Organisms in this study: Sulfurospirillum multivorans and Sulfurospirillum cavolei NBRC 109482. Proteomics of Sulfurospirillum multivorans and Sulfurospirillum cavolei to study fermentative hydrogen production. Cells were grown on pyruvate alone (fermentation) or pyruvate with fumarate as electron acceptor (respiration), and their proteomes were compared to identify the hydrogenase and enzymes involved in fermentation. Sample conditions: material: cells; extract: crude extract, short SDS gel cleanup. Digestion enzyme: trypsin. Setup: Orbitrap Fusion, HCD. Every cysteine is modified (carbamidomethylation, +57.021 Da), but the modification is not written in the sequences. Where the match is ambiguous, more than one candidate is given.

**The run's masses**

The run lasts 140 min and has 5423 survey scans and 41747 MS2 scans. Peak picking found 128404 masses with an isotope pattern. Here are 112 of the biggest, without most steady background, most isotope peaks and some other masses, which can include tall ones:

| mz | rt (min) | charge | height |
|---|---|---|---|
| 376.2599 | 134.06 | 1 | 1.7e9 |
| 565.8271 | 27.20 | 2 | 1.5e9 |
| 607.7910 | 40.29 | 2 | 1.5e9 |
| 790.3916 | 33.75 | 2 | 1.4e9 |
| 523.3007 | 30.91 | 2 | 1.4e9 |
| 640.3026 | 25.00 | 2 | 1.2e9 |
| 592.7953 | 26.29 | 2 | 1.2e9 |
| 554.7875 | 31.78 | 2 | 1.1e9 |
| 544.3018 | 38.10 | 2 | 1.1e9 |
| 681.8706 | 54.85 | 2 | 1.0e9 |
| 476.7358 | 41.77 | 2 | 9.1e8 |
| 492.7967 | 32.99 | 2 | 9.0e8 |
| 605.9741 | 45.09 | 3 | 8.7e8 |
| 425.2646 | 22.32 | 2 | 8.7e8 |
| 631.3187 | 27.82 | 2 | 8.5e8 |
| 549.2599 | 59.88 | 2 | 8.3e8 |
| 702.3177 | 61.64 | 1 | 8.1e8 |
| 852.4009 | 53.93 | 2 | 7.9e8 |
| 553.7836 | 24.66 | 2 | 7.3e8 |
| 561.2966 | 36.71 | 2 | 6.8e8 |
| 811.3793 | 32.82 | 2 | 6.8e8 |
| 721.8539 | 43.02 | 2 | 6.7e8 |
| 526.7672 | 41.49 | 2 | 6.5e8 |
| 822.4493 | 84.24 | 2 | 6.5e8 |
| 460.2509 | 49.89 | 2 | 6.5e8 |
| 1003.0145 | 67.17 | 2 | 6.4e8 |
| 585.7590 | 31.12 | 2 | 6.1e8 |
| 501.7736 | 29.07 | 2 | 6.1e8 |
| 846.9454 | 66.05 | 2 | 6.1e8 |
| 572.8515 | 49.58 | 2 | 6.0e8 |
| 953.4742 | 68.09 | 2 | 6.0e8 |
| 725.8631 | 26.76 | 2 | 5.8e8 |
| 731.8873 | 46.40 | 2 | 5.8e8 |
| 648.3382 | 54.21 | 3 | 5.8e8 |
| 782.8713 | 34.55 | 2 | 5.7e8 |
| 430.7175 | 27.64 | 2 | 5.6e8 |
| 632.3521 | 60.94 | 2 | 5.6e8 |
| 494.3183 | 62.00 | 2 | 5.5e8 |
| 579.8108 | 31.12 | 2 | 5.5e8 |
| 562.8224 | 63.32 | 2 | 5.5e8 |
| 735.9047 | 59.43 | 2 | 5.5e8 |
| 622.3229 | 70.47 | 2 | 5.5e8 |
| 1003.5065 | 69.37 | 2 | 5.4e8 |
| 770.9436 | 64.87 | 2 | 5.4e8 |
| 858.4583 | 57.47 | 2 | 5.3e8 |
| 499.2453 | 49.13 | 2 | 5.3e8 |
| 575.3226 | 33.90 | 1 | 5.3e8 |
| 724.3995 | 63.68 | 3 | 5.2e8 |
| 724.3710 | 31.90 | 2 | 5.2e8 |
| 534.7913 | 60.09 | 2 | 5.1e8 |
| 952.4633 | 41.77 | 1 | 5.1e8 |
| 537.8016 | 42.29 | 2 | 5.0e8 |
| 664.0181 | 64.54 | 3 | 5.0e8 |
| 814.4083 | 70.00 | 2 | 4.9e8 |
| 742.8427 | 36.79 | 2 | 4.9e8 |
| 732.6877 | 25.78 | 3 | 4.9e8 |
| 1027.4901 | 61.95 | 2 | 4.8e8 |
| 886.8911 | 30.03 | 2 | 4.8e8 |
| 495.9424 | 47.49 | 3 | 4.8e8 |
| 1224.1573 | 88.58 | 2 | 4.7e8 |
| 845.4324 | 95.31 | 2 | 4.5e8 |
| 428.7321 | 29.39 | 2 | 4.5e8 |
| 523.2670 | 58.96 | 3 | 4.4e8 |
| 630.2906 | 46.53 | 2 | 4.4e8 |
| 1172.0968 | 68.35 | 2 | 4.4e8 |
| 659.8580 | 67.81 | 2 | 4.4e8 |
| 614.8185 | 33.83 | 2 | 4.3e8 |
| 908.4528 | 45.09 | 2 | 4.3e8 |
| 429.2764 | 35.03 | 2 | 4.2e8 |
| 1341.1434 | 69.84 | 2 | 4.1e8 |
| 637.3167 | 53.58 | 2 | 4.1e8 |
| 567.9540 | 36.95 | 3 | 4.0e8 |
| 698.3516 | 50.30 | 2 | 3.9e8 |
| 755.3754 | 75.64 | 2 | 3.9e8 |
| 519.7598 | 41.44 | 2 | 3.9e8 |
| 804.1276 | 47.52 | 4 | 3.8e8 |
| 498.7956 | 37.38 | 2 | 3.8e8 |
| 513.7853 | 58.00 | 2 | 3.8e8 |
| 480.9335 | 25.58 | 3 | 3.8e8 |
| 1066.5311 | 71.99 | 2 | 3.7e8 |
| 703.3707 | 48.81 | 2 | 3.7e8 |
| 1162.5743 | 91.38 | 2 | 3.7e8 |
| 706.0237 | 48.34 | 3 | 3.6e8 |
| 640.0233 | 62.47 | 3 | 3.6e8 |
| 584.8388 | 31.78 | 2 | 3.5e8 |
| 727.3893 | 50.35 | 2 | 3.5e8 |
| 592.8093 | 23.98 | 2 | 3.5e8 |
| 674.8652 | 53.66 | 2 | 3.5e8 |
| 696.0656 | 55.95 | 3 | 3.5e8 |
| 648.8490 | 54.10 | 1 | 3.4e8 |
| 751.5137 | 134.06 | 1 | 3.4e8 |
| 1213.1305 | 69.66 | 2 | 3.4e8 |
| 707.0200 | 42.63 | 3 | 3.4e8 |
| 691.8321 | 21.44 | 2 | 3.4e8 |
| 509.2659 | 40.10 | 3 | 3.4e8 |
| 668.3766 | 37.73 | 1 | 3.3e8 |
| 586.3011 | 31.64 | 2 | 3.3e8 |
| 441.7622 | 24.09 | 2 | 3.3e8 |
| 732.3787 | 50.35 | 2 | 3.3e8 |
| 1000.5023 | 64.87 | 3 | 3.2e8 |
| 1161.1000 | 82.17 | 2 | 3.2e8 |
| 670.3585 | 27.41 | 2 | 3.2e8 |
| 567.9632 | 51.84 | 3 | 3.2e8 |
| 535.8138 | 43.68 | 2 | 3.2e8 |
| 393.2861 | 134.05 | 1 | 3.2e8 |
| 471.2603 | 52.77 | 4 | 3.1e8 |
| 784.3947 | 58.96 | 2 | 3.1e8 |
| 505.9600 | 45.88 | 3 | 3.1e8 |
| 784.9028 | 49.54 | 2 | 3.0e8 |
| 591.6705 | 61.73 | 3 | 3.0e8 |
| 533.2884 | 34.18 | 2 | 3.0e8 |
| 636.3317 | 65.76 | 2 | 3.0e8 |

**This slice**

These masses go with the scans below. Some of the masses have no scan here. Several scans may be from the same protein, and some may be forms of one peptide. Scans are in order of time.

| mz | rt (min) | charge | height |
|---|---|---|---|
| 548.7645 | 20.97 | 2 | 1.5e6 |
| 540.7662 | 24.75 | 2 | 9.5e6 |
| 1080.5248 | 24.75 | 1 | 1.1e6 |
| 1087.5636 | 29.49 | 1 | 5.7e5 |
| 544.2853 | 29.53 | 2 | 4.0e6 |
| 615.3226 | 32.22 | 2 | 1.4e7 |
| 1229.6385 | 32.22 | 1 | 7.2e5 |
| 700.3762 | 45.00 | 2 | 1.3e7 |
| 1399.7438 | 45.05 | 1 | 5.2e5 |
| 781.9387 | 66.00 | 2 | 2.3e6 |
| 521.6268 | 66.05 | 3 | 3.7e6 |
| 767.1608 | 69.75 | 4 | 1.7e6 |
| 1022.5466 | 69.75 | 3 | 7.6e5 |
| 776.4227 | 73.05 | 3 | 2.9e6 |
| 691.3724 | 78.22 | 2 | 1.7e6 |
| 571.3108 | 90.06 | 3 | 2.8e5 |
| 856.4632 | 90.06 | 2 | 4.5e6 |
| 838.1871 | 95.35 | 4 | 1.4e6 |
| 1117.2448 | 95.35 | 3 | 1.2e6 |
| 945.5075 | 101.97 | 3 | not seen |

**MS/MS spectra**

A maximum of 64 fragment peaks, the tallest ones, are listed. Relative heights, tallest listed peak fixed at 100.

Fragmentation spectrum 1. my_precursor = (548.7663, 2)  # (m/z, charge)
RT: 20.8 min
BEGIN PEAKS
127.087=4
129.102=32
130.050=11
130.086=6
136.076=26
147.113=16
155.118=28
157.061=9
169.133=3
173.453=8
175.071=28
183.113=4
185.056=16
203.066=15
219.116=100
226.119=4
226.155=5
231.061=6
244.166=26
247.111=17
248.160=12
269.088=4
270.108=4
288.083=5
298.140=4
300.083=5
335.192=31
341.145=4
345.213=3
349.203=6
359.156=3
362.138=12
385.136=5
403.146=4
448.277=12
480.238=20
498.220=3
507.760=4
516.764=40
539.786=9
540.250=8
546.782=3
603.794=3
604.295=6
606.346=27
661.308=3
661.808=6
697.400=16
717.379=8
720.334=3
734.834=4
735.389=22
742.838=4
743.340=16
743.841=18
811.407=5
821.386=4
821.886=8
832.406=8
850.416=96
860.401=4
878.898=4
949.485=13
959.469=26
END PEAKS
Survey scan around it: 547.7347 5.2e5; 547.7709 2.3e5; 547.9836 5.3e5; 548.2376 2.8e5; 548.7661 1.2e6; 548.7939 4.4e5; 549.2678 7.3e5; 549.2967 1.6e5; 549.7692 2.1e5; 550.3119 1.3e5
Proposed peptide: M[+15.9949]VDEGTISTK - very high
From: Glutamine--tRNA ligase (glnS, A0AA86AL08)
Annotation:
BEGIN PEAKS
127.087=4 [n/a]
129.102=32 [y_1-H2O]
130.050=11 [n/a]
130.086=6 [y_1-NH3]
136.076=26 [n/a]
147.113=16 [y_1]
155.118=28 [n/a]
157.061=9 [n/a]
169.133=3 [n/a]
173.453=8 [n/a]
175.071=28 [n/a]
183.113=4 [b_2-CH4SO]
185.056=16 [n/a]
203.066=15 [n/a]
219.116=100 [a_2]
226.119=4 [n/a]
226.155=5 [n/a]
231.061=6 [n/a]
244.166=26 [n/a]
247.111=17 [b_2]
248.160=12 [y_2]
269.088=4 [n/a]
270.108=4 [n/a]
288.083=5 [n/a]
298.140=4 [b_3-CH4SO]
300.083=5 [n/a]
335.192=31 [y_3]
341.145=4 [n/a]
345.213=3 [n/a]
349.203=6 [n/a]
359.156=3 [n/a]
362.138=12 [b_3]
385.136=5 [n/a]
403.146=4 [internal DEGT]
448.277=12 [y_4]
480.238=20 [n/a]
498.220=3 [n/a]
507.760=4 [n/a]
516.764=40 [p-CH4SO^2+]
539.786=9 [n/a]
540.250=8 [p-NH3^2+]
546.782=3 [n/a]
603.794=3 [n/a]
604.295=6 [n/a]
606.346=27 [y_6]
661.308=3 [n/a]
661.808=6 [n/a]
697.400=16 [n/a]
717.379=8 [y_7-H2O]
720.334=3 [n/a]
734.834=4 [n/a]
735.389=22 [y_7]
742.838=4 [n/a]
743.340=16 [n/a]
743.841=18 [n/a]
811.407=5 [n/a]
821.386=4 [n/a]
821.886=8 [n/a]
832.406=8 [y_8-H2O]
850.416=96 [y_8]
860.401=4 [n/a]
878.898=4 [n/a]
949.485=13 [y_9]
959.469=26 [n/a]
END PEAKS

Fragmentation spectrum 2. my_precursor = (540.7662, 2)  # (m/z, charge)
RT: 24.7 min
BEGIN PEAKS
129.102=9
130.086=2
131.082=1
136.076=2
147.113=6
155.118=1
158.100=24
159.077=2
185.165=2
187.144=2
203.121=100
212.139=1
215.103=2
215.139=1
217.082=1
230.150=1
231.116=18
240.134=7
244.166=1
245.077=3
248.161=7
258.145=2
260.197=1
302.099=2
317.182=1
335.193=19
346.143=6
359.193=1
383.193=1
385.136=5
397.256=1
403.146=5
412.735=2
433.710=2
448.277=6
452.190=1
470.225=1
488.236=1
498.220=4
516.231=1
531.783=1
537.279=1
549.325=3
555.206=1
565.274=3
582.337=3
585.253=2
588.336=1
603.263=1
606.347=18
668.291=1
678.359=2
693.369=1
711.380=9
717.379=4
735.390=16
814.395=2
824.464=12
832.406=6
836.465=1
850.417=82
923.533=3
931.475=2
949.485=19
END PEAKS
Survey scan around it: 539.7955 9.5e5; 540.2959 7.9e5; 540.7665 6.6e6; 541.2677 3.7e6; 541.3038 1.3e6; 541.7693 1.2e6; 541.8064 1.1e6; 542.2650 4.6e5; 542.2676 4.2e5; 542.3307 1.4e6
Relative to scan 1, the neutral mass is about 16.00 Da lighter. The peaks in common include that scan's y_1, y_2, y_3, y_4, y_6, y_7, y_8 and y_9. Shifted by that mass: that scan's b_2 to 231.116, b_3 to 346.143.
Proposed peptide: MVDEGTISTK - very high
From: Glutamine--tRNA ligase (glnS, A0AA86AL08)
Annotation:
BEGIN PEAKS
129.102=9 [y_1-H2O]
130.086=2 [y_1-NH3]
131.082=1 [n/a]
136.076=2 [n/a]
147.113=6 [y_1]
155.118=1 [n/a]
158.100=24 [n/a]
159.077=2 [n/a]
185.165=2 [n/a]
187.144=2 [internal TI-CO]
203.121=100 [a_2]
212.139=1 [n/a]
215.103=2 [internal VD]
215.139=1 [internal TI]
217.082=1 [internal DE-CO]
230.150=1 [y_2-H2O]
231.116=18 [b_2]
240.134=7 [n/a]
244.166=1 [n/a]
245.077=3 [internal DE]
248.161=7 [y_2]
258.145=2 [n/a]
260.197=1 [n/a]
302.099=2 [internal DEG]
317.182=1 [y_3-H2O]
335.193=19 [y_3]
346.143=6 [b_3]
359.193=1 [y_7-H2O^2+]
383.193=1 [n/a]
385.136=5 [n/a]
397.256=1 [n/a]
403.146=5 [internal DEGT]
412.735=2 [n/a]
433.710=2 [n/a]
448.277=6 [y_4]
452.190=1 [n/a]
470.225=1 [n/a]
488.236=1 [n/a]
498.220=4 [n/a]
516.231=1 [n/a]
531.783=1 [n/a]
537.279=1 [n/a]
549.325=3 [y_5]
555.206=1 [n/a]
565.274=3 [n/a]
582.337=3 [n/a]
585.253=2 [n/a]
588.336=1 [y_6-H2O]
603.263=1 [n/a]
606.347=18 [y_6]
668.291=1 [n/a]
678.359=2 [n/a]
693.369=1 [n/a]
711.380=9 [n/a]
717.379=4 [y_7-H2O]
735.390=16 [y_7]
814.395=2 [n/a]
824.464=12 [n/a]
832.406=6 [y_8-H2O]
836.465=1 [n/a]
850.417=82 [y_8]
923.533=3 [n/a]
931.475=2 [y_9-H2O]
949.485=19 [y_9]
END PEAKS
Probably mixed in: GTVLENAHIK (2+, m/z 541.30): b_2 159.077, b_3 258.145, y_2 260.197, y_3 397.256, y_5 582.337, y_6 711.380, y_7 824.464, y_8 923.533

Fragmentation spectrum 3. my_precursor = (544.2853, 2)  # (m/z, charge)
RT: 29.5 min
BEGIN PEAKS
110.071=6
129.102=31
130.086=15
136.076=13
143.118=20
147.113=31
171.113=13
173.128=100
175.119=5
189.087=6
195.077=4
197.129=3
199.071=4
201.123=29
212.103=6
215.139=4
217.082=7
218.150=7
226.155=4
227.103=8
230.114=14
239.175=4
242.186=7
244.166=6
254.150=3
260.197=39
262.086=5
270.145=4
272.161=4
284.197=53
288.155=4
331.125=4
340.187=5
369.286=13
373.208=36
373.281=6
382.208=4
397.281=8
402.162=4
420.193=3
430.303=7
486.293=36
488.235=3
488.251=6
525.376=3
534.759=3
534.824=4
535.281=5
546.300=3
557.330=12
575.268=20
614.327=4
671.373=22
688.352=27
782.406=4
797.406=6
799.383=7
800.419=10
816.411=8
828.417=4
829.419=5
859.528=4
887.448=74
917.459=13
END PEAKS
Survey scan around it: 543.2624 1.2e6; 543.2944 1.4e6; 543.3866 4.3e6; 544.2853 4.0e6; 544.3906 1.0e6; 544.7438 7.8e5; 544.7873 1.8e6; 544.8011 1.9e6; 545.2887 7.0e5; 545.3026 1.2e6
Proposed peptide: GLTQISDPEK - very high
From: Glutamine--tRNA ligase (glnS, A0AA86AL08)
Annotation:
BEGIN PEAKS
110.071=6 [n/a]
129.102=31 [y_1-H2O]
130.086=15 [y_1-NH3]
136.076=13 [n/a]
143.118=20 [a_2]
147.113=31 [y_1]
171.113=13 [b_2]
173.128=100 [n/a]
175.119=5 [n/a]
189.087=6 [n/a]
195.077=4 [n/a]
197.129=3 [n/a]
199.071=4 [n/a]
201.123=29 [n/a]
212.103=6 [n/a]
215.139=4 [n/a]
217.082=7 [n/a]
218.150=7 [n/a]
226.155=4 [n/a]
227.103=8 [n/a]
230.114=14 [n/a]
239.175=4 [n/a]
242.186=7 [n/a]
244.166=6 [a_3]
254.150=3 [b_3-H2O]
260.197=39 [n/a]
262.086=5 [n/a]
270.145=4 [n/a]
272.161=4 [b_3]
284.197=53 [n/a]
288.155=4 [n/a]
331.125=4 [n/a]
340.187=5 [n/a]
369.286=13 [n/a]
373.208=36 [y_3]
373.281=6 [n/a]
382.208=4 [b_4-H2O]
397.281=8 [n/a]
402.162=4 [n/a]
420.193=3 [n/a]
430.303=7 [n/a]
486.293=36 [n/a]
488.235=3 [y_4]
488.251=6 [n/a]
525.376=3 [n/a]
534.759=3 [n/a]
534.824=4 [n/a]
535.281=5 [p-H2O^2+]
546.300=3 [n/a]
557.330=12 [n/a]
575.268=20 [y_5]
614.327=4 [n/a]
671.373=22 [n/a]
688.352=27 [y_6]
782.406=4 [n/a]
797.406=6 [n/a]
799.383=7 [y_7-NH3]
800.419=10 [n/a]
816.411=8 [y_7]
828.417=4 [n/a]
829.419=5 [n/a]
859.528=4 [n/a]
887.448=74 [n/a]
917.459=13 [y_8]
END PEAKS

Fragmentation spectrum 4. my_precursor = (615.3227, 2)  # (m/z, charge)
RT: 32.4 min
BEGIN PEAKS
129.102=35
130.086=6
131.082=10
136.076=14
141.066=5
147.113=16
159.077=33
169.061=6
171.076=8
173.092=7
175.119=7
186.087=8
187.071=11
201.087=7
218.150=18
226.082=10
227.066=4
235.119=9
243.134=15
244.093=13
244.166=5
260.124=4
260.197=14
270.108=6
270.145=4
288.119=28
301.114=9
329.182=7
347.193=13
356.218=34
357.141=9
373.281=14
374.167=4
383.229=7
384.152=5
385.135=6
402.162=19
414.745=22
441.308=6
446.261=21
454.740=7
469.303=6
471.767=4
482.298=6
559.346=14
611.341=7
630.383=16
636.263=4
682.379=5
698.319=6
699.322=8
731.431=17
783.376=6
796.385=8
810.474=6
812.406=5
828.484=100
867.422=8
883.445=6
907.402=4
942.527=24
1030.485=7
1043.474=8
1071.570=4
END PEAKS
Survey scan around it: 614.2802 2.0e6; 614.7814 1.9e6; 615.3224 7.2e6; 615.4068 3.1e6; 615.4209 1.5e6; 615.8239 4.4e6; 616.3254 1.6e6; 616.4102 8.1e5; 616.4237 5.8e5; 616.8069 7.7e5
Proposed peptide: TGENPTAIVEAK - very high
From: Glutamine--tRNA ligase (glnS, A0AA86AL08)
Annotation:
BEGIN PEAKS
129.102=35 [y_1-H2O]
130.086=6 [y_1-NH3]
131.082=10 [a_2]
136.076=14 [n/a]
141.066=5 [b_2-H2O]
147.113=16 [y_1]
159.077=33 [b_2]
169.061=6 [internal GE-H2O]
171.076=8 [n/a]
173.092=7 [internal TA]
175.119=7 [n/a]
186.087=8 [n/a]
187.071=11 [internal GE]
201.087=7 [internal EA]
218.150=18 [y_2]
226.082=10 [internal EN-H2O]
227.066=4 [n/a]
235.119=9 [n/a]
243.134=15 [n/a]
244.093=13 [internal EN]
244.166=5 [n/a]
260.124=4 [a_3]
260.197=14 [n/a]
270.108=6 [b_3-H2O]
270.145=4 [internal PTA]
288.119=28 [b_3]
301.114=9 [internal GEN]
329.182=7 [y_3-H2O]
347.193=13 [y_3]
356.218=34 [n/a]
357.141=9 [n/a]
373.281=14 [n/a]
374.167=4 [a_4]
383.229=7 [internal PTAI]
384.152=5 [b_4-H2O]
385.135=6 [b_4-NH3]
402.162=19 [b_4]
414.745=22 [y_8^2+]
441.308=6 [n/a]
446.261=21 [y_4]
454.740=7 [n/a]
469.303=6 [n/a]
471.767=4 [y_9^2+]
482.298=6 [internal PTAIV]
559.346=14 [y_5]
611.341=7 [internal PTAIVE]
630.383=16 [y_6]
636.263=4 [n/a]
682.379=5 [n/a]
698.319=6 [n/a]
699.322=8 [n/a]
731.431=17 [y_7]
783.376=6 [n/a]
796.385=8 [n/a]
810.474=6 [y_8-H2O]
812.406=5 [n/a]
828.484=100 [y_8]
867.422=8 [n/a]
883.445=6 [b_9]
907.402=4 [n/a]
942.527=24 [y_9]
1030.485=7 [n/a]
1043.474=8 [n/a]
1071.570=4 [y_10]
END PEAKS

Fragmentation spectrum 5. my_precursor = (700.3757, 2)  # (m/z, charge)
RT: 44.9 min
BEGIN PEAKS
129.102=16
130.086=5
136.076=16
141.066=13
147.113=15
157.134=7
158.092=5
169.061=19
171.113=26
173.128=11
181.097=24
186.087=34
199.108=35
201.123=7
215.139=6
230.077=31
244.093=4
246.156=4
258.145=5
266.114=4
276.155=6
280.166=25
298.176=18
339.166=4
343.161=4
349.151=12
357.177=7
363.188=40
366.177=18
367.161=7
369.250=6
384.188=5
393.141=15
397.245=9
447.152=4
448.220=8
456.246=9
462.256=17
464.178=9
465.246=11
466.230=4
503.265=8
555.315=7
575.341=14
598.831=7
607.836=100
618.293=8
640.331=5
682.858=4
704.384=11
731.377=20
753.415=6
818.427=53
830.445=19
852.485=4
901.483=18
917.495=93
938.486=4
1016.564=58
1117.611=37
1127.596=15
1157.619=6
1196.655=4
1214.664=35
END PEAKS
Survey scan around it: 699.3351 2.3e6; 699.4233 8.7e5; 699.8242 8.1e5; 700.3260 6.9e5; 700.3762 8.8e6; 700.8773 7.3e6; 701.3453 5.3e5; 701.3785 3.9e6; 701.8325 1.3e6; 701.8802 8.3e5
Proposed peptide: ANPTVVNELVSEK - very high
From: Glutamine--tRNA ligase (glnS, A0AA86AL08)
Annotation:
BEGIN PEAKS
129.102=16 [y_1-H2O]
130.086=5 [y_1-NH3]
136.076=16 [n/a]
141.066=13 [n/a]
147.113=15 [y_1]
157.134=7 [n/a]
158.092=5 [a_2]
169.061=19 [b_2-NH3]
171.113=26 [internal PT-CO]
173.128=11 [internal TV-CO]
181.097=24 [internal PT-H2O]
186.087=34 [b_2]
199.108=35 [internal PT]
201.123=7 [internal TV]
215.139=6 [n/a]
230.077=31 [n/a]
244.093=4 [internal NE]
246.156=4 [n/a]
258.145=5 [y_2-H2O]
266.114=4 [b_3-NH3]
276.155=6 [y_2]
280.166=25 [internal PTV-H2O]
298.176=18 [internal PTV]
339.166=4 [internal NEL-H2O]
343.161=4 [internal VNE]
349.151=12 [n/a]
357.177=7 [internal NEL]
363.188=40 [y_3]
366.177=18 [b_4-H2O]
367.161=7 [b_4-NH3]
369.250=6 [n/a]
384.188=5 [b_4]
393.141=15 [n/a]
397.245=9 [internal PTVV]
447.152=4 [n/a]
448.220=8 [n/a]
456.246=9 [internal VNEL]
462.256=17 [y_4]
464.178=9 [n/a]
465.246=11 [b_5-H2O]
466.230=4 [b_5-NH3]
503.265=8 [n/a]
555.315=7 [n/a]
575.341=14 [y_5]
598.831=7 [y_11-H2O^2+]
607.836=100 [y_11^2+]
618.293=8 [n/a]
640.331=5 [internal PTVVNE]
682.858=4 [n/a]
704.384=11 [y_6]
731.377=20 [n/a]
753.415=6 [n/a]
818.427=53 [y_7]
830.445=19 [n/a]
852.485=4 [n/a]
901.483=18 [n/a]
917.495=93 [y_8]
938.486=4 [b_9]
1016.564=58 [y_9]
1117.611=37 [y_10]
1127.596=15 [n/a]
1157.619=6 [n/a]
1196.655=4 [y_11-H2O]
1214.664=35 [y_11]
END PEAKS

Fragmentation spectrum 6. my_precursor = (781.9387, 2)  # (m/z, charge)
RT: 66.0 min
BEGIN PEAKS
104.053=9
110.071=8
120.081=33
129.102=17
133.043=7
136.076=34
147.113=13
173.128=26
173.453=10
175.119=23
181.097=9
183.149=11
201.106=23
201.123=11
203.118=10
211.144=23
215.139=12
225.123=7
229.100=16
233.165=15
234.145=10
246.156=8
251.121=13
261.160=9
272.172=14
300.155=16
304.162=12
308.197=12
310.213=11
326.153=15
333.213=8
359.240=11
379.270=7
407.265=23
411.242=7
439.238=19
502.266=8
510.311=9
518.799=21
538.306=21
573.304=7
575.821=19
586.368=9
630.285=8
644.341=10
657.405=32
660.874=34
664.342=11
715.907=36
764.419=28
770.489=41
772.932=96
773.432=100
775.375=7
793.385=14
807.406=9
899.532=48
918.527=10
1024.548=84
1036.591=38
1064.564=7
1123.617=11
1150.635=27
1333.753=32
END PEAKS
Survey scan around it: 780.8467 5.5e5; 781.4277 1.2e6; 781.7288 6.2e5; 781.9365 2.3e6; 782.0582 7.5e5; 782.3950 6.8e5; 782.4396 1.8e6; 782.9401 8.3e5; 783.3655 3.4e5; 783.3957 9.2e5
Proposed peptide: ELGLNHEIANILAR - very high
From: Glutamine--tRNA ligase (glnS, A0AA86AL08)
Annotation:
BEGIN PEAKS
104.053=9 [n/a]
110.071=8 [imm H]
120.081=33 [n/a]
129.102=17 [n/a]
133.043=7 [n/a]
136.076=34 [n/a]
147.113=13 [n/a]
173.128=26 [n/a]
173.453=10 [n/a]
175.119=23 [y_1]
181.097=9 [n/a]
183.149=11 [n/a]
201.106=23 [n/a]
201.123=11 [n/a]
203.118=10 [n/a]
211.144=23 [n/a]
215.139=12 [a_2]
225.123=7 [b_2-H2O]
229.100=16 [n/a]
233.165=15 [n/a]
234.145=10 [n/a]
246.156=8 [y_2]
251.121=13 [n/a]
261.160=9 [n/a]
272.172=14 [n/a]
300.155=16 [b_3]
304.162=12 [n/a]
308.197=12 [n/a]
310.213=11 [n/a]
326.153=15 [n/a]
333.213=8 [n/a]
359.240=11 [y_3]
379.270=7 [n/a]
407.265=23 [n/a]
411.242=7 [n/a]
439.238=19 [n/a]
502.266=8 [n/a]
510.311=9 [n/a]
518.799=21 [y_9^2+]
538.306=21 [n/a]
573.304=7 [n/a]
575.821=19 [y_10^2+]
586.368=9 [y_5]
630.285=8 [n/a]
644.341=10 [n/a]
657.405=32 [y_6]
660.874=34 [y_12^2+]
664.342=11 [b_6]
715.907=36 [n/a]
764.419=28 [n/a]
770.489=41 [y_7]
772.932=96 [p-H2O^2+]
773.432=100 [p-H2O^2+ iso1]
775.375=7 [b_7-H2O]
793.385=14 [b_7]
807.406=9 [n/a]
899.532=48 [y_8]
918.527=10 [n/a]
1024.548=84 [n/a]
1036.591=38 [y_9]
1064.564=7 [n/a]
1123.617=11 [n/a]
1150.635=27 [y_10]
1333.753=32 [n/a]
END PEAKS

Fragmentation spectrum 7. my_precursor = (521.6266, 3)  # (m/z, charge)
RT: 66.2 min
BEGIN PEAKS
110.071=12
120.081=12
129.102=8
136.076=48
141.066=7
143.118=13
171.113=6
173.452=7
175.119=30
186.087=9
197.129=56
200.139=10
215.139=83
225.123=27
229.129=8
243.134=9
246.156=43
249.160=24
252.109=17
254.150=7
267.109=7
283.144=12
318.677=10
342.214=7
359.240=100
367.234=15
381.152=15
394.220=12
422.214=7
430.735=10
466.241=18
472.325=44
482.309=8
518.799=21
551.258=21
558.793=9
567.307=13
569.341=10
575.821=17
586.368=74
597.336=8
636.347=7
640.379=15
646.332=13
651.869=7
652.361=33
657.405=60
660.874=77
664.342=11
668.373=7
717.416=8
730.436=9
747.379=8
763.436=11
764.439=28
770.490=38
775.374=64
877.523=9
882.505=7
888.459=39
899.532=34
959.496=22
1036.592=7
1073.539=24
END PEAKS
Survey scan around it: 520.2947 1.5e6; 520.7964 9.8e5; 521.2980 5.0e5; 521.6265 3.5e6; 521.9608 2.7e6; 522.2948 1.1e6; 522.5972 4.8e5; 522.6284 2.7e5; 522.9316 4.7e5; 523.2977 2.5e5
The same neutral mass as scan 6, in a different charge state and at about the same time. The peaks in common include that scan's y_5, y_6, y_7, y_8, y_9, y_9^2+, y_10^2+ and y_12^2+.
Proposed peptide: ELGLNHEIANILAR - very high
From: Glutamine--tRNA ligase (glnS, A0AA86AL08)
Annotation:
BEGIN PEAKS
110.071=12 [imm H]
120.081=12 [n/a]
129.102=8 [n/a]
136.076=48 [n/a]
141.066=7 [n/a]
143.118=13 [internal LG-CO]
171.113=6 [internal LG]
173.452=7 [n/a]
175.119=30 [y_1]
186.087=9 [internal AN]
197.129=56 [n/a]
200.139=10 [n/a]
215.139=83 [a_2]
225.123=27 [b_2-H2O]
229.129=8 [y_2-NH3]
243.134=9 [b_2]
246.156=43 [y_2]
249.160=24 [n/a]
252.109=17 [internal NH]
254.150=7 [n/a]
267.109=7 [internal HE]
283.144=12 [n/a]
318.677=10 [n/a]
342.214=7 [y_3-NH3]
359.240=100 [y_3]
367.234=15 [n/a]
381.152=15 [internal NHE]
394.220=12 [n/a]
422.214=7 [internal GLNH]
430.735=10 [n/a]
466.241=18 [n/a]
472.325=44 [y_4]
482.309=8 [n/a]
518.799=21 [y_9^2+]
551.258=21 [n/a]
558.793=9 [n/a]
567.307=13 [y_10-NH3^2+]
569.341=10 [y_5-NH3]
575.821=17 [y_10^2+]
586.368=74 [y_5]
597.336=8 [n/a]
636.347=7 [a_6]
640.379=15 [y_6-NH3]
646.332=13 [b_6-H2O]
651.869=7 [y_12-H2O^2+]
652.361=33 [y_12-NH3^2+]
657.405=60 [y_6]
660.874=77 [y_12^2+]
664.342=11 [b_6]
668.373=7 [n/a]
717.416=8 [y_13^2+]
730.436=9 [n/a]
747.379=8 [n/a]
763.436=11 [n/a]
764.439=28 [n/a]
770.490=38 [y_7]
775.374=64 [b_7-H2O]
877.523=9 [n/a]
882.505=7 [y_8-NH3]
888.459=39 [b_8-H2O]
899.532=34 [y_8]
959.496=22 [b_9-H2O]
1036.592=7 [y_9]
1073.539=24 [b_10-H2O]
END PEAKS

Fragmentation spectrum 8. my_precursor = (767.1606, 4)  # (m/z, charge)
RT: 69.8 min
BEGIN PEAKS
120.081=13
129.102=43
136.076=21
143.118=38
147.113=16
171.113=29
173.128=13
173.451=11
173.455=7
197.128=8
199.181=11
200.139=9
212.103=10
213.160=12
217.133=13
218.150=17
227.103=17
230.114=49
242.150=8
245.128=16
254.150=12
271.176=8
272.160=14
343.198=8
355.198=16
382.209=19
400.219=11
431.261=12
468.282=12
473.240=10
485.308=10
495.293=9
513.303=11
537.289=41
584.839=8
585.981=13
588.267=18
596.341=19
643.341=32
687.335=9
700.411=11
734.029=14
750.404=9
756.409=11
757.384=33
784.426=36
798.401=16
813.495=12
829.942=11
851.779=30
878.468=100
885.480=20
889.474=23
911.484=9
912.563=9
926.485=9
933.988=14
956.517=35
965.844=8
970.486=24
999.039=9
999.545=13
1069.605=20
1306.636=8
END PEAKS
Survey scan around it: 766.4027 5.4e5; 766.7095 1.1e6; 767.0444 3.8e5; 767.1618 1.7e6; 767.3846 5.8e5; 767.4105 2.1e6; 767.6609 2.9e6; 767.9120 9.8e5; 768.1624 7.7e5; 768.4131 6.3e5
Compared with scan 3, this peptide measures about 1978.06 Da heavier. Shared peaks include that scan's b_2, b_3 and y_1.
Proposed peptide: GLTQISDPEKLQPFIDDVIAKNPDNVAK - very high
From: Glutamine--tRNA ligase (glnS, A0AA86AL08)
Annotation:
BEGIN PEAKS
120.081=13 [imm F]
129.102=43 [y_1-H2O]
136.076=21 [n/a]
143.118=38 [a_2]
147.113=16 [y_1]
171.113=29 [b_2]
173.128=13 [n/a]
173.451=11 [n/a]
173.455=7 [n/a]
197.128=8 [n/a]
199.181=11 [n/a]
200.139=9 [y_2-H2O]
212.103=10 [internal NP]
213.160=12 [internal VI]
217.133=13 [internal PF-CO]
218.150=17 [y_2]
227.103=17 [internal PE]
230.114=49 [internal TQ]
242.150=8 [internal QI]
245.128=16 [internal PF]
254.150=12 [b_3-H2O]
271.176=8 [n/a]
272.160=14 [b_3]
343.198=8 [internal LTQ]
355.198=16 [internal PEK]
382.209=19 [b_4-H2O]
400.219=11 [b_4]
431.261=12 [y_4]
468.282=12 [internal PEKL]
473.240=10 [internal PFID]
485.308=10 [a_5]
495.293=9 [b_5-H2O]
513.303=11 [b_5]
537.289=41 [n/a]
584.839=8 [y_11^2+]
585.981=13 [y_16^3+]
588.267=18 [internal PFIDD]
596.341=19 [internal PEKLQ]
643.341=32 [y_6]
687.335=9 [internal PFIDDV]
700.411=11 [n/a]
734.029=14 [n/a]
750.404=9 [n/a]
756.409=11 [y_14^2+]
757.384=33 [y_7]
784.426=36 [y_21^3+]
798.401=16 [n/a]
813.495=12 [n/a]
829.942=11 [y_15^2+]
851.779=30 [y_23^3+]
878.468=100 [y_16^2+]
885.480=20 [y_8]
889.474=23 [y_24^3+]
911.484=9 [n/a]
912.563=9 [n/a]
926.485=9 [n/a]
933.988=14 [y_17-NH3^2+]
956.517=35 [y_9]
965.844=8 [y_26^3+]
970.486=24 [n/a]
999.039=9 [y_18^2+]
999.545=13 [y_18^2+ iso1]
1069.605=20 [y_10]
1306.636=8 [n/a]
END PEAKS

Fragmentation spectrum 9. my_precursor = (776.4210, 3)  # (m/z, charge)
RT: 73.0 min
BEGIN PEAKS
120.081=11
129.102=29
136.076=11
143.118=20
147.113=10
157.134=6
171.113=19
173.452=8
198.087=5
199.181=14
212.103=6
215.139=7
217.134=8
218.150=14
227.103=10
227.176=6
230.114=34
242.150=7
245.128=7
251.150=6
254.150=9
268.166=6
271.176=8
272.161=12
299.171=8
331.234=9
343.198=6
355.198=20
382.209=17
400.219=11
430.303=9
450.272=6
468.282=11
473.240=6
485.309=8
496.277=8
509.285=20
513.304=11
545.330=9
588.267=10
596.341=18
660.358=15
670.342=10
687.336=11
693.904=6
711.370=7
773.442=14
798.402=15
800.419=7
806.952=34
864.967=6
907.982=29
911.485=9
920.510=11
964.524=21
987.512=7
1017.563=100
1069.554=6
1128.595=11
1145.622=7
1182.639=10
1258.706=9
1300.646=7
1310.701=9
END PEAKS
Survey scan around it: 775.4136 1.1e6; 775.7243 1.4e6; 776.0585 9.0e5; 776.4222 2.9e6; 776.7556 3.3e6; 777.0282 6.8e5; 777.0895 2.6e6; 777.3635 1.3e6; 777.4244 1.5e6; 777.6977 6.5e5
Compared with scan 8, this peptide measures about 738.37 Da lighter. Shared peaks include that scan's b_2, b_3, b_4, b_5, y_1 and y_2. Shifted by that mass, divided by the ion's charge: that scan's y_10 to 331.234 (y_3 here), y_16^2+ to 509.285 (y_9^2+ here).
Proposed peptide: GLTQISDPEKLQPFIDDVIAK - very high
From: Glutamine--tRNA ligase (glnS, A0AA86AL08)
Annotation:
BEGIN PEAKS
120.081=11 [imm F]
129.102=29 [y_1-H2O]
136.076=11 [n/a]
143.118=20 [a_2]
147.113=10 [y_1]
157.134=6 [n/a]
171.113=19 [b_2]
173.452=8 [n/a]
198.087=5 [n/a]
199.181=14 [n/a]
212.103=6 [internal TQ-H2O]
215.139=7 [internal LT]
217.134=8 [internal PF-CO]
218.150=14 [y_2]
227.103=10 [internal PE]
227.176=6 [n/a]
230.114=34 [internal TQ]
242.150=7 [internal QI]
245.128=7 [internal PF]
251.150=6 [n/a]
254.150=9 [b_3-H2O]
268.166=6 [n/a]
271.176=8 [n/a]
272.161=12 [b_3]
299.171=8 [n/a]
331.234=9 [y_3]
343.198=6 [internal LTQ]
355.198=20 [internal PEK]
382.209=17 [b_4-H2O]
400.219=11 [b_4]
430.303=9 [y_4]
450.272=6 [n/a]
468.282=11 [internal PEKL]
473.240=6 [internal PFID]
485.309=8 [a_5]
496.277=8 [b_5-NH3]
509.285=20 [y_9^2+]
513.304=11 [b_5]
545.330=9 [y_5]
588.267=10 [internal PFIDD]
596.341=18 [internal PEKLQ]
660.358=15 [y_6]
670.342=10 [n/a]
687.336=11 [internal PFIDDV]
693.904=6 [y_12^2+]
711.370=7 [n/a]
773.442=14 [y_7]
798.402=15 [n/a]
800.419=7 [n/a]
806.952=34 [y_14^2+]
864.967=6 [n/a]
907.982=29 [y_16^2+]
911.485=9 [n/a]
920.510=11 [y_8]
964.524=21 [y_17^2+]
987.512=7 [n/a]
1017.563=100 [y_9]
1069.554=6 [b_10]
1128.595=11 [y_10-NH3]
1145.622=7 [y_10]
1182.639=10 [b_11]
1258.706=9 [y_11]
1300.646=7 [n/a]
1310.701=9 [b_12]
END PEAKS

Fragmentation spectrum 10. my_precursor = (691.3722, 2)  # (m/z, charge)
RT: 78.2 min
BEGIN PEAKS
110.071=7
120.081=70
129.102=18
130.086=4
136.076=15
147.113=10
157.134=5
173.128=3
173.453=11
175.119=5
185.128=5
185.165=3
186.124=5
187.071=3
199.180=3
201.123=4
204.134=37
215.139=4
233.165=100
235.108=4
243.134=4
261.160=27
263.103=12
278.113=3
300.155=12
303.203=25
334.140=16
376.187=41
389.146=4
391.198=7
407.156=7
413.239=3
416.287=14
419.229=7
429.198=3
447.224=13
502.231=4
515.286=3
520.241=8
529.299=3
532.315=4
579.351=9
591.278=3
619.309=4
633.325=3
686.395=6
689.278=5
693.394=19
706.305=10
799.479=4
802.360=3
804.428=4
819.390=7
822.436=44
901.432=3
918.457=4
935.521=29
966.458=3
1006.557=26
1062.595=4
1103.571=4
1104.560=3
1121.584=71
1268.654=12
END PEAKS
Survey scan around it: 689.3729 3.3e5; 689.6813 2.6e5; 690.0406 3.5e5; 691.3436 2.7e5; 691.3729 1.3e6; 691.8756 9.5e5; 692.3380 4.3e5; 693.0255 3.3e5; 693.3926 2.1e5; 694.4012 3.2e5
Proposed peptide: LFDALENYLVGK - very high
From: Lipid A export ATP-binding/permease protein MsbA (msbA, A0AA86AKR3)
Annotation:
BEGIN PEAKS
110.071=7 [n/a]
120.081=70 [imm F]
129.102=18 [y_1-H2O]
130.086=4 [y_1-NH3]
136.076=15 [imm Y]
147.113=10 [y_1]
157.134=5 [internal AL-CO]
173.128=3 [n/a]
173.453=11 [n/a]
175.119=5 [n/a]
185.128=5 [internal AL]
185.165=3 [n/a]
186.124=5 [y_2-H2O]
187.071=3 [internal DA]
199.180=3 [n/a]
201.123=4 [n/a]
204.134=37 [y_2]
215.139=4 [internal LE-CO]
233.165=100 [a_2]
235.108=4 [internal FD-CO]
243.134=4 [internal LE]
261.160=27 [b_2]
263.103=12 [internal FD]
278.113=3 [internal NY]
300.155=12 [internal DAL]
303.203=25 [y_3]
334.140=16 [internal FDA]
376.187=41 [b_3]
389.146=4 [internal ENY-H2O]
391.198=7 [internal NYL]
407.156=7 [internal ENY]
413.239=3 [n/a]
416.287=14 [y_4]
419.229=7 [a_4]
429.198=3 [internal DALE]
447.224=13 [b_4]
502.231=4 [n/a]
515.286=3 [n/a]
520.241=8 [internal LENY]
529.299=3 [n/a]
532.315=4 [n/a]
579.351=9 [y_5]
591.278=3 [n/a]
619.309=4 [n/a]
633.325=3 [n/a]
686.395=6 [n/a]
689.278=5 [n/a]
693.394=19 [y_6]
706.305=10 [n/a]
799.479=4 [n/a]
802.360=3 [n/a]
804.428=4 [y_7-H2O]
819.390=7 [n/a]
822.436=44 [y_7]
901.432=3 [n/a]
918.457=4 [n/a]
935.521=29 [y_8]
966.458=3 [b_8]
1006.557=26 [y_9]
1062.595=4 [n/a]
1103.571=4 [y_10-H2O]
1104.560=3 [y_10-NH3]
1121.584=71 [y_10]
1268.654=12 [y_11]
END PEAKS

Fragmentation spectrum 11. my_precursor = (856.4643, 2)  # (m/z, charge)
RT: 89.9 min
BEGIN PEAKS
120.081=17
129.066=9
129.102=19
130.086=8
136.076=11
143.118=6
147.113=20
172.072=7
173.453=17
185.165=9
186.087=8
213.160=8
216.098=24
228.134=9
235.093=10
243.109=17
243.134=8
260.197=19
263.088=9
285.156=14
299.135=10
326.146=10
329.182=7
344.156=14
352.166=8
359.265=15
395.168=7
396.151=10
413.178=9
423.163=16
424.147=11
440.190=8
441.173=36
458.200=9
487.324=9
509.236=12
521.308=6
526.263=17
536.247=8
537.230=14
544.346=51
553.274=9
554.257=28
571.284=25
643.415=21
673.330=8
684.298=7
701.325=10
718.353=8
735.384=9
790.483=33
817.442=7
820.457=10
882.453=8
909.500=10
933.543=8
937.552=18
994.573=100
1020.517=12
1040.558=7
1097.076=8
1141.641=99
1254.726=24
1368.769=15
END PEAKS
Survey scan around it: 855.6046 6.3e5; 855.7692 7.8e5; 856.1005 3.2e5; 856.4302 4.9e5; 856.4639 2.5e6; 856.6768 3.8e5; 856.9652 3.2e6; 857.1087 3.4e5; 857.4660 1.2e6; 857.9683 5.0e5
Proposed peptide: AGNTNLFGFFVGQVLK - very high
From: Glutamine--tRNA ligase (glnS, A0AA86AL08)
Annotation:
BEGIN PEAKS
120.081=17 [imm F]
129.066=9 [b_2]
129.102=19 [y_1-H2O]
130.086=8 [y_1-NH3]
136.076=11 [n/a]
143.118=6 [n/a]
147.113=20 [y_1]
172.072=7 [internal GN]
173.453=17 [n/a]
185.165=9 [internal VL-CO]
186.087=8 [internal GQ]
213.160=8 [internal VL]
216.098=24 [internal NT]
228.134=9 [internal NL]
235.093=10 [n/a]
243.109=17 [b_3]
243.134=8 [n/a]
260.197=19 [y_2]
263.088=9 [n/a]
285.156=14 [internal VGQ]
299.135=10 [n/a]
326.146=10 [b_4-H2O]
329.182=7 [internal TNL]
344.156=14 [b_4]
352.166=8 [internal FGF]
359.265=15 [y_3]
395.168=7 [n/a]
396.151=10 [n/a]
413.178=9 [n/a]
423.163=16 [n/a]
424.147=11 [n/a]
440.190=8 [b_5-H2O]
441.173=36 [b_5-NH3]
458.200=9 [b_5]
487.324=9 [y_4]
509.236=12 [n/a]
521.308=6 [n/a]
526.263=17 [n/a]
536.247=8 [n/a]
537.230=14 [n/a]
544.346=51 [y_5]
553.274=9 [b_6-H2O]
554.257=28 [b_6-NH3]
571.284=25 [b_6]
643.415=21 [y_6]
673.330=8 [n/a]
684.298=7 [n/a]
701.325=10 [b_7-NH3]
718.353=8 [b_7]
735.384=9 [n/a]
790.483=33 [y_7]
817.442=7 [n/a]
820.457=10 [n/a]
882.453=8 [n/a]
909.500=10 [n/a]
933.543=8 [n/a]
937.552=18 [y_8]
994.573=100 [y_9]
1020.517=12 [n/a]
1040.558=7 [n/a]
1097.076=8 [n/a]
1141.641=99 [y_10]
1254.726=24 [y_11]
1368.769=15 [y_12]
END PEAKS

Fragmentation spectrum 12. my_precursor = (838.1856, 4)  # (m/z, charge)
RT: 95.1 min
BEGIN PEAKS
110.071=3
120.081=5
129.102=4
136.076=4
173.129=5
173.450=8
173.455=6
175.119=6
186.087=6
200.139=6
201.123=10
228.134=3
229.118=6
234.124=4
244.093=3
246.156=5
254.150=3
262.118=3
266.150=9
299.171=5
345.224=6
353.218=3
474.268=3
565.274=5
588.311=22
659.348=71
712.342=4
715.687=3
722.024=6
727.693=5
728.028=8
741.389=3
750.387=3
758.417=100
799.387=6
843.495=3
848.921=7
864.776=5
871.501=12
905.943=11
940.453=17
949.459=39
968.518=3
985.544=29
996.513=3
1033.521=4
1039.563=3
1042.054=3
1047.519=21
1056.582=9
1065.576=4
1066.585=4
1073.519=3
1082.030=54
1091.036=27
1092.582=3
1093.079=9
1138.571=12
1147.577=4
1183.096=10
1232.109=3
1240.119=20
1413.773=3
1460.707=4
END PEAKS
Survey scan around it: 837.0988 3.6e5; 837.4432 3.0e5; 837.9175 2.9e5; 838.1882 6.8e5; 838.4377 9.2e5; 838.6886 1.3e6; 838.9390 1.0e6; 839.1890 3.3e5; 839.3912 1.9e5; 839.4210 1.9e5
Proposed peptide: DAGLAHFYEETLLHVNSPVSIANIVANEVAR - very high
From: Glutamine--tRNA ligase (glnS, A0AA86AL08)
Annotation:
BEGIN PEAKS
110.071=3 [imm H]
120.081=5 [imm F]
129.102=4 [n/a]
136.076=4 [imm Y]
173.129=5 [internal SI-CO]
173.450=8 [n/a]
173.455=6 [n/a]
175.119=6 [y_1]
186.087=6 [internal AN]
200.139=6 [internal NI-CO]
201.123=10 [internal SI]
228.134=3 [internal NI]
229.118=6 [internal EV]
234.124=4 [n/a]
244.093=3 [b_3]
246.156=5 [y_2]
254.150=3 [n/a]
262.118=3 [n/a]
266.150=9 [n/a]
299.171=5 [internal IAN]
345.224=6 [y_3]
353.218=3 [n/a]
474.268=3 [y_4]
565.274=5 [b_6]
588.311=22 [y_5]
659.348=71 [y_6]
712.342=4 [b_7]
715.687=3 [n/a]
722.024=6 [n/a]
727.693=5 [b_20^3+]
728.028=8 [b_20^3+ iso1]
741.389=3 [y_7-NH3]
750.387=3 [n/a]
758.417=100 [y_7]
799.387=6 [b_14^2+]
843.495=3 [n/a]
848.921=7 [b_15^2+]
864.776=5 [b_24^3+]
871.501=12 [y_8]
905.943=11 [b_16^2+]
940.453=17 [b_17-H2O^2+]
949.459=39 [b_17^2+]
968.518=3 [y_9-NH3]
985.544=29 [y_9]
996.513=3 [n/a]
1033.521=4 [n/a]
1039.563=3 [y_10-NH3]
1042.054=3 [n/a]
1047.519=21 [b_19^2+]
1056.582=9 [y_10]
1065.576=4 [n/a]
1066.585=4 [n/a]
1073.519=3 [n/a]
1082.030=54 [b_20-H2O^2+]
1091.036=27 [b_20^2+]
1092.582=3 [n/a]
1093.079=9 [n/a]
1138.571=12 [b_21-H2O^2+]
1147.577=4 [b_21^2+]
1183.096=10 [b_22^2+]
1232.109=3 [n/a]
1240.119=20 [b_23^2+]
1413.773=3 [n/a]
1460.707=4 [b_13]
END PEAKS

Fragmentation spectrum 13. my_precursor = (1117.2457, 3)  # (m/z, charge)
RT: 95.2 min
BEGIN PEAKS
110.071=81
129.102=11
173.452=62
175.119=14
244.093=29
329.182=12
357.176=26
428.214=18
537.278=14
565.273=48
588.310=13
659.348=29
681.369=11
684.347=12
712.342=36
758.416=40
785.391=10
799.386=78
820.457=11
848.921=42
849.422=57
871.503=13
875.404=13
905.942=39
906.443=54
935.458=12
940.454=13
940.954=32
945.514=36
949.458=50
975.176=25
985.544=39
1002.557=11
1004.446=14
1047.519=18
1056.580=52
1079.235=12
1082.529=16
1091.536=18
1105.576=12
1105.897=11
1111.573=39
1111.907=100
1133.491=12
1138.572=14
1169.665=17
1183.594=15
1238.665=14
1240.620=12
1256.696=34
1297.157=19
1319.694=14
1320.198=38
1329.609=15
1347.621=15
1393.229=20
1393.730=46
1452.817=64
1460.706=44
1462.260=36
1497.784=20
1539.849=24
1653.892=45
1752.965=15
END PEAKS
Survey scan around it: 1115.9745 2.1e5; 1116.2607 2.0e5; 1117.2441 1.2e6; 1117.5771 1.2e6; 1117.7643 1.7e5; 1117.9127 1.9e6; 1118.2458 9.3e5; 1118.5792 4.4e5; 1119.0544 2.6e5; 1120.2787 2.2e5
The same neutral mass as scan 12, at another charge and at about the same time. The peaks in common include that scan's b_19^2+, y_1, y_5, y_6, y_7, y_8, y_9 and y_10.
Proposed peptide: DAGLAHFYEETLLHVNSPVSIANIVANEVAR - very high
From: Glutamine--tRNA ligase (glnS, A0AA86AL08)
Annotation:
BEGIN PEAKS
110.071=81 [imm H]
129.102=11 [n/a]
173.452=62 [n/a]
175.119=14 [y_1]
244.093=29 [b_3]
329.182=12 [a_4]
357.176=26 [b_4]
428.214=18 [b_5]
537.278=14 [a_6]
565.273=48 [b_6]
588.310=13 [y_5]
659.348=29 [y_6]
681.369=11 [n/a]
684.347=12 [a_7]
712.342=36 [b_7]
758.416=40 [y_7]
785.391=10 [n/a]
799.386=78 [b_14^2+]
820.457=11 [n/a]
848.921=42 [b_15^2+]
849.422=57 [b_15^2+ iso1]
871.503=13 [y_8]
875.404=13 [b_8]
905.942=39 [b_16^2+]
906.443=54 [b_16^2+ iso1]
935.458=12 [n/a]
940.454=13 [b_17-H2O^2+]
940.954=32 [n/a]
945.514=36 [y_18^2+]
949.458=50 [b_17^2+]
975.176=25 [n/a]
985.544=39 [y_9]
1002.557=11 [n/a]
1004.446=14 [b_9]
1047.519=18 [b_19^2+]
1056.580=52 [y_10]
1079.235=12 [n/a]
1082.529=16 [b_20-NH3^2+]
1091.536=18 [n/a]
1105.576=12 [n/a]
1105.897=11 [n/a]
1111.573=39 [p-NH3^3+]
1111.907=100 [p-NH3^3+ iso1]
1133.491=12 [b_10]
1138.572=14 [b_21-H2O^2+]
1169.665=17 [y_11]
1183.594=15 [n/a]
1238.665=14 [n/a]
1240.620=12 [n/a]
1256.696=34 [y_12]
1297.157=19 [n/a]
1319.694=14 [y_24^2+]
1320.198=38 [y_24^2+ iso1]
1329.609=15 [b_12-H2O]
1347.621=15 [b_12]
1393.229=20 [y_25^2+]
1393.730=46 [y_25^2+ iso1]
1452.817=64 [y_14]
1460.706=44 [b_13]
1462.260=36 [n/a]
1497.784=20 [n/a]
1539.849=24 [y_15]
1653.892=45 [y_16]
1752.965=15 [y_17]
END PEAKS

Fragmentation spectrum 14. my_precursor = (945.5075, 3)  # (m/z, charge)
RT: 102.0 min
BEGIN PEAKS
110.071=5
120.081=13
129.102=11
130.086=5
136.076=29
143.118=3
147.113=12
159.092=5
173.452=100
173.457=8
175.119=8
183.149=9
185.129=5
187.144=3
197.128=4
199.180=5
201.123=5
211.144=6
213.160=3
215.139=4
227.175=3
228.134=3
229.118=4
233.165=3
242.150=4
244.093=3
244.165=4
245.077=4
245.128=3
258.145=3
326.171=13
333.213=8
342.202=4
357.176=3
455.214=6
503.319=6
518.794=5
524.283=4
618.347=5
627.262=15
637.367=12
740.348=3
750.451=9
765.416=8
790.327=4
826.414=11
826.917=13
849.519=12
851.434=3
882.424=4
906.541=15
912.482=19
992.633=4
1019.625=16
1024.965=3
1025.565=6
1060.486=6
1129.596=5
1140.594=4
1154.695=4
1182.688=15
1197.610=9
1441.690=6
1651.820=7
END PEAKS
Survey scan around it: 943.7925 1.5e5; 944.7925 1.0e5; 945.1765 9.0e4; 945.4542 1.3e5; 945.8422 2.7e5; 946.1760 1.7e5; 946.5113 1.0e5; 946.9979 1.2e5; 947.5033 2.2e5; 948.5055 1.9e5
Proposed peptide: TTLAHLLVGLYPLDEGDIFFDGISVK with an M+1 precursor - high
From: Lipid A export ATP-binding/permease protein MsbA (msbA, A0AA86AKR3)
Annotation:
BEGIN PEAKS
110.071=5 [imm H]
120.081=13 [imm F]
129.102=11 [y_1-H2O]
130.086=5 [y_1-NH3]
136.076=29 [imm Y]
143.118=3 [n/a]
147.113=12 [y_1]
159.092=5 [n/a]
173.452=100 [n/a]
173.457=8 [n/a]
175.119=8 [n/a]
183.149=9 [internal PL-CO]
185.129=5 [internal LA]
187.144=3 [n/a]
197.128=4 [n/a]
199.180=5 [internal LL-CO]
201.123=5 [internal IS]
211.144=6 [internal PL]
213.160=3 [internal LV]
215.139=4 [y_4-NH3^2+]
227.175=3 [internal LL]
228.134=3 [n/a]
229.118=4 [internal LD]
233.165=3 [n/a]
242.150=4 [n/a]
244.093=3 [n/a]
244.165=4 [n/a]
245.077=4 [internal DE]
245.128=3 [n/a]
258.145=3 [internal GIS]
326.171=13 [internal PLD]
333.213=8 [y_3]
342.202=4 [n/a]
357.176=3 [n/a]
455.214=6 [internal PLDE]
503.319=6 [y_5]
518.794=5 [n/a]
524.283=4 [b_5]
618.347=5 [y_6]
627.262=15 [internal PLDEGD]
637.367=12 [b_6]
740.348=3 [n/a]
750.451=9 [b_7]
765.416=8 [y_7]
790.327=4 [n/a]
826.414=11 [y_15^2+]
826.917=13 [y_15^2+ iso1]
849.519=12 [b_8]
851.434=3 [n/a]
882.424=4 [n/a]
906.541=15 [b_9]
912.482=19 [y_8]
992.633=4 [n/a]
1019.625=16 [b_10]
1024.965=3 [n/a]
1025.565=6 [y_9]
1060.486=6 [n/a]
1129.596=5 [n/a]
1140.594=4 [y_10]
1154.695=4 [a_11]
1182.688=15 [b_11]
1197.610=9 [y_11]
1441.690=6 [y_13]
1651.820=7 [y_15]
END PEAKS

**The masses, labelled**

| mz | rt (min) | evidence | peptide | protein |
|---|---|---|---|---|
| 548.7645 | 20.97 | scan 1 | M[+15.9949]VDEGTISTK | glnS |
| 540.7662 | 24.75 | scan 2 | MVDEGTISTK | glnS |
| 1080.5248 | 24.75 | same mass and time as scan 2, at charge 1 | MVDEGTISTK | glnS |
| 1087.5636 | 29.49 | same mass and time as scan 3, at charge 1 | GLTQISDPEK | glnS |
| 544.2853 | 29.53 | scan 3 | GLTQISDPEK | glnS |
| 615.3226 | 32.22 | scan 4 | TGENPTAIVEAK | glnS |
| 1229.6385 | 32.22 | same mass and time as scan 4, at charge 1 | TGENPTAIVEAK | glnS |
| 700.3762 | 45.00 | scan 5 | ANPTVVNELVSEK | glnS |
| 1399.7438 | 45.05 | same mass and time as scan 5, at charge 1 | ANPTVVNELVSEK | glnS |
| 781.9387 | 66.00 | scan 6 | ELGLNHEIANILAR | glnS |
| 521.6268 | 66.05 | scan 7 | ELGLNHEIANILAR | glnS |
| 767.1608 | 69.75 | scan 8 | GLTQISDPEKLQPFIDDVIAKNPDNVAK | glnS |
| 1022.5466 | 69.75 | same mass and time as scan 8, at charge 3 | GLTQISDPEKLQPFIDDVIAKNPDNVAK | glnS |
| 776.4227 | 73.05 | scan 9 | GLTQISDPEKLQPFIDDVIAK | glnS |
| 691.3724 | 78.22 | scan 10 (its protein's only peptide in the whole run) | LFDALENYLVGK | msbA (rests on one peptide) |
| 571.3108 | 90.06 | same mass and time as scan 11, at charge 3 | AGNTNLFGFFVGQVLK | glnS |
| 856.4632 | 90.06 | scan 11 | AGNTNLFGFFVGQVLK | glnS |
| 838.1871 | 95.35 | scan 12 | DAGLAHFYEETLLHVNSPVSIANIVANEVAR | glnS |
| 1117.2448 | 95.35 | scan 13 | DAGLAHFYEETLLHVNSPVSIANIVANEVAR | glnS |
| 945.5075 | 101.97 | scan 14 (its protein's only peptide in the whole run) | TTLAHLLVGLYPLDEGDIFFDGISVK with an M+1 precursor | msbA (rests on one peptide) |

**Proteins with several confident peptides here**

- Scans 1, 2, 3, 4, 5, 6, 7, 8, 9, 11, 12 and 13: 9 peptides of Glutamine--tRNA ligase (glnS, A0AA86AL08). These scans cover residues 585-629, 650-659, 671-710, 713-728 and 734-746 of its 750 residues.
- Scans 10 and 14: 2 peptides of Lipid A export ATP-binding/permease protein MsbA (msbA, A0AA86AKR3). These scans cover residues 396-421 and 530-541 of its 601 residues.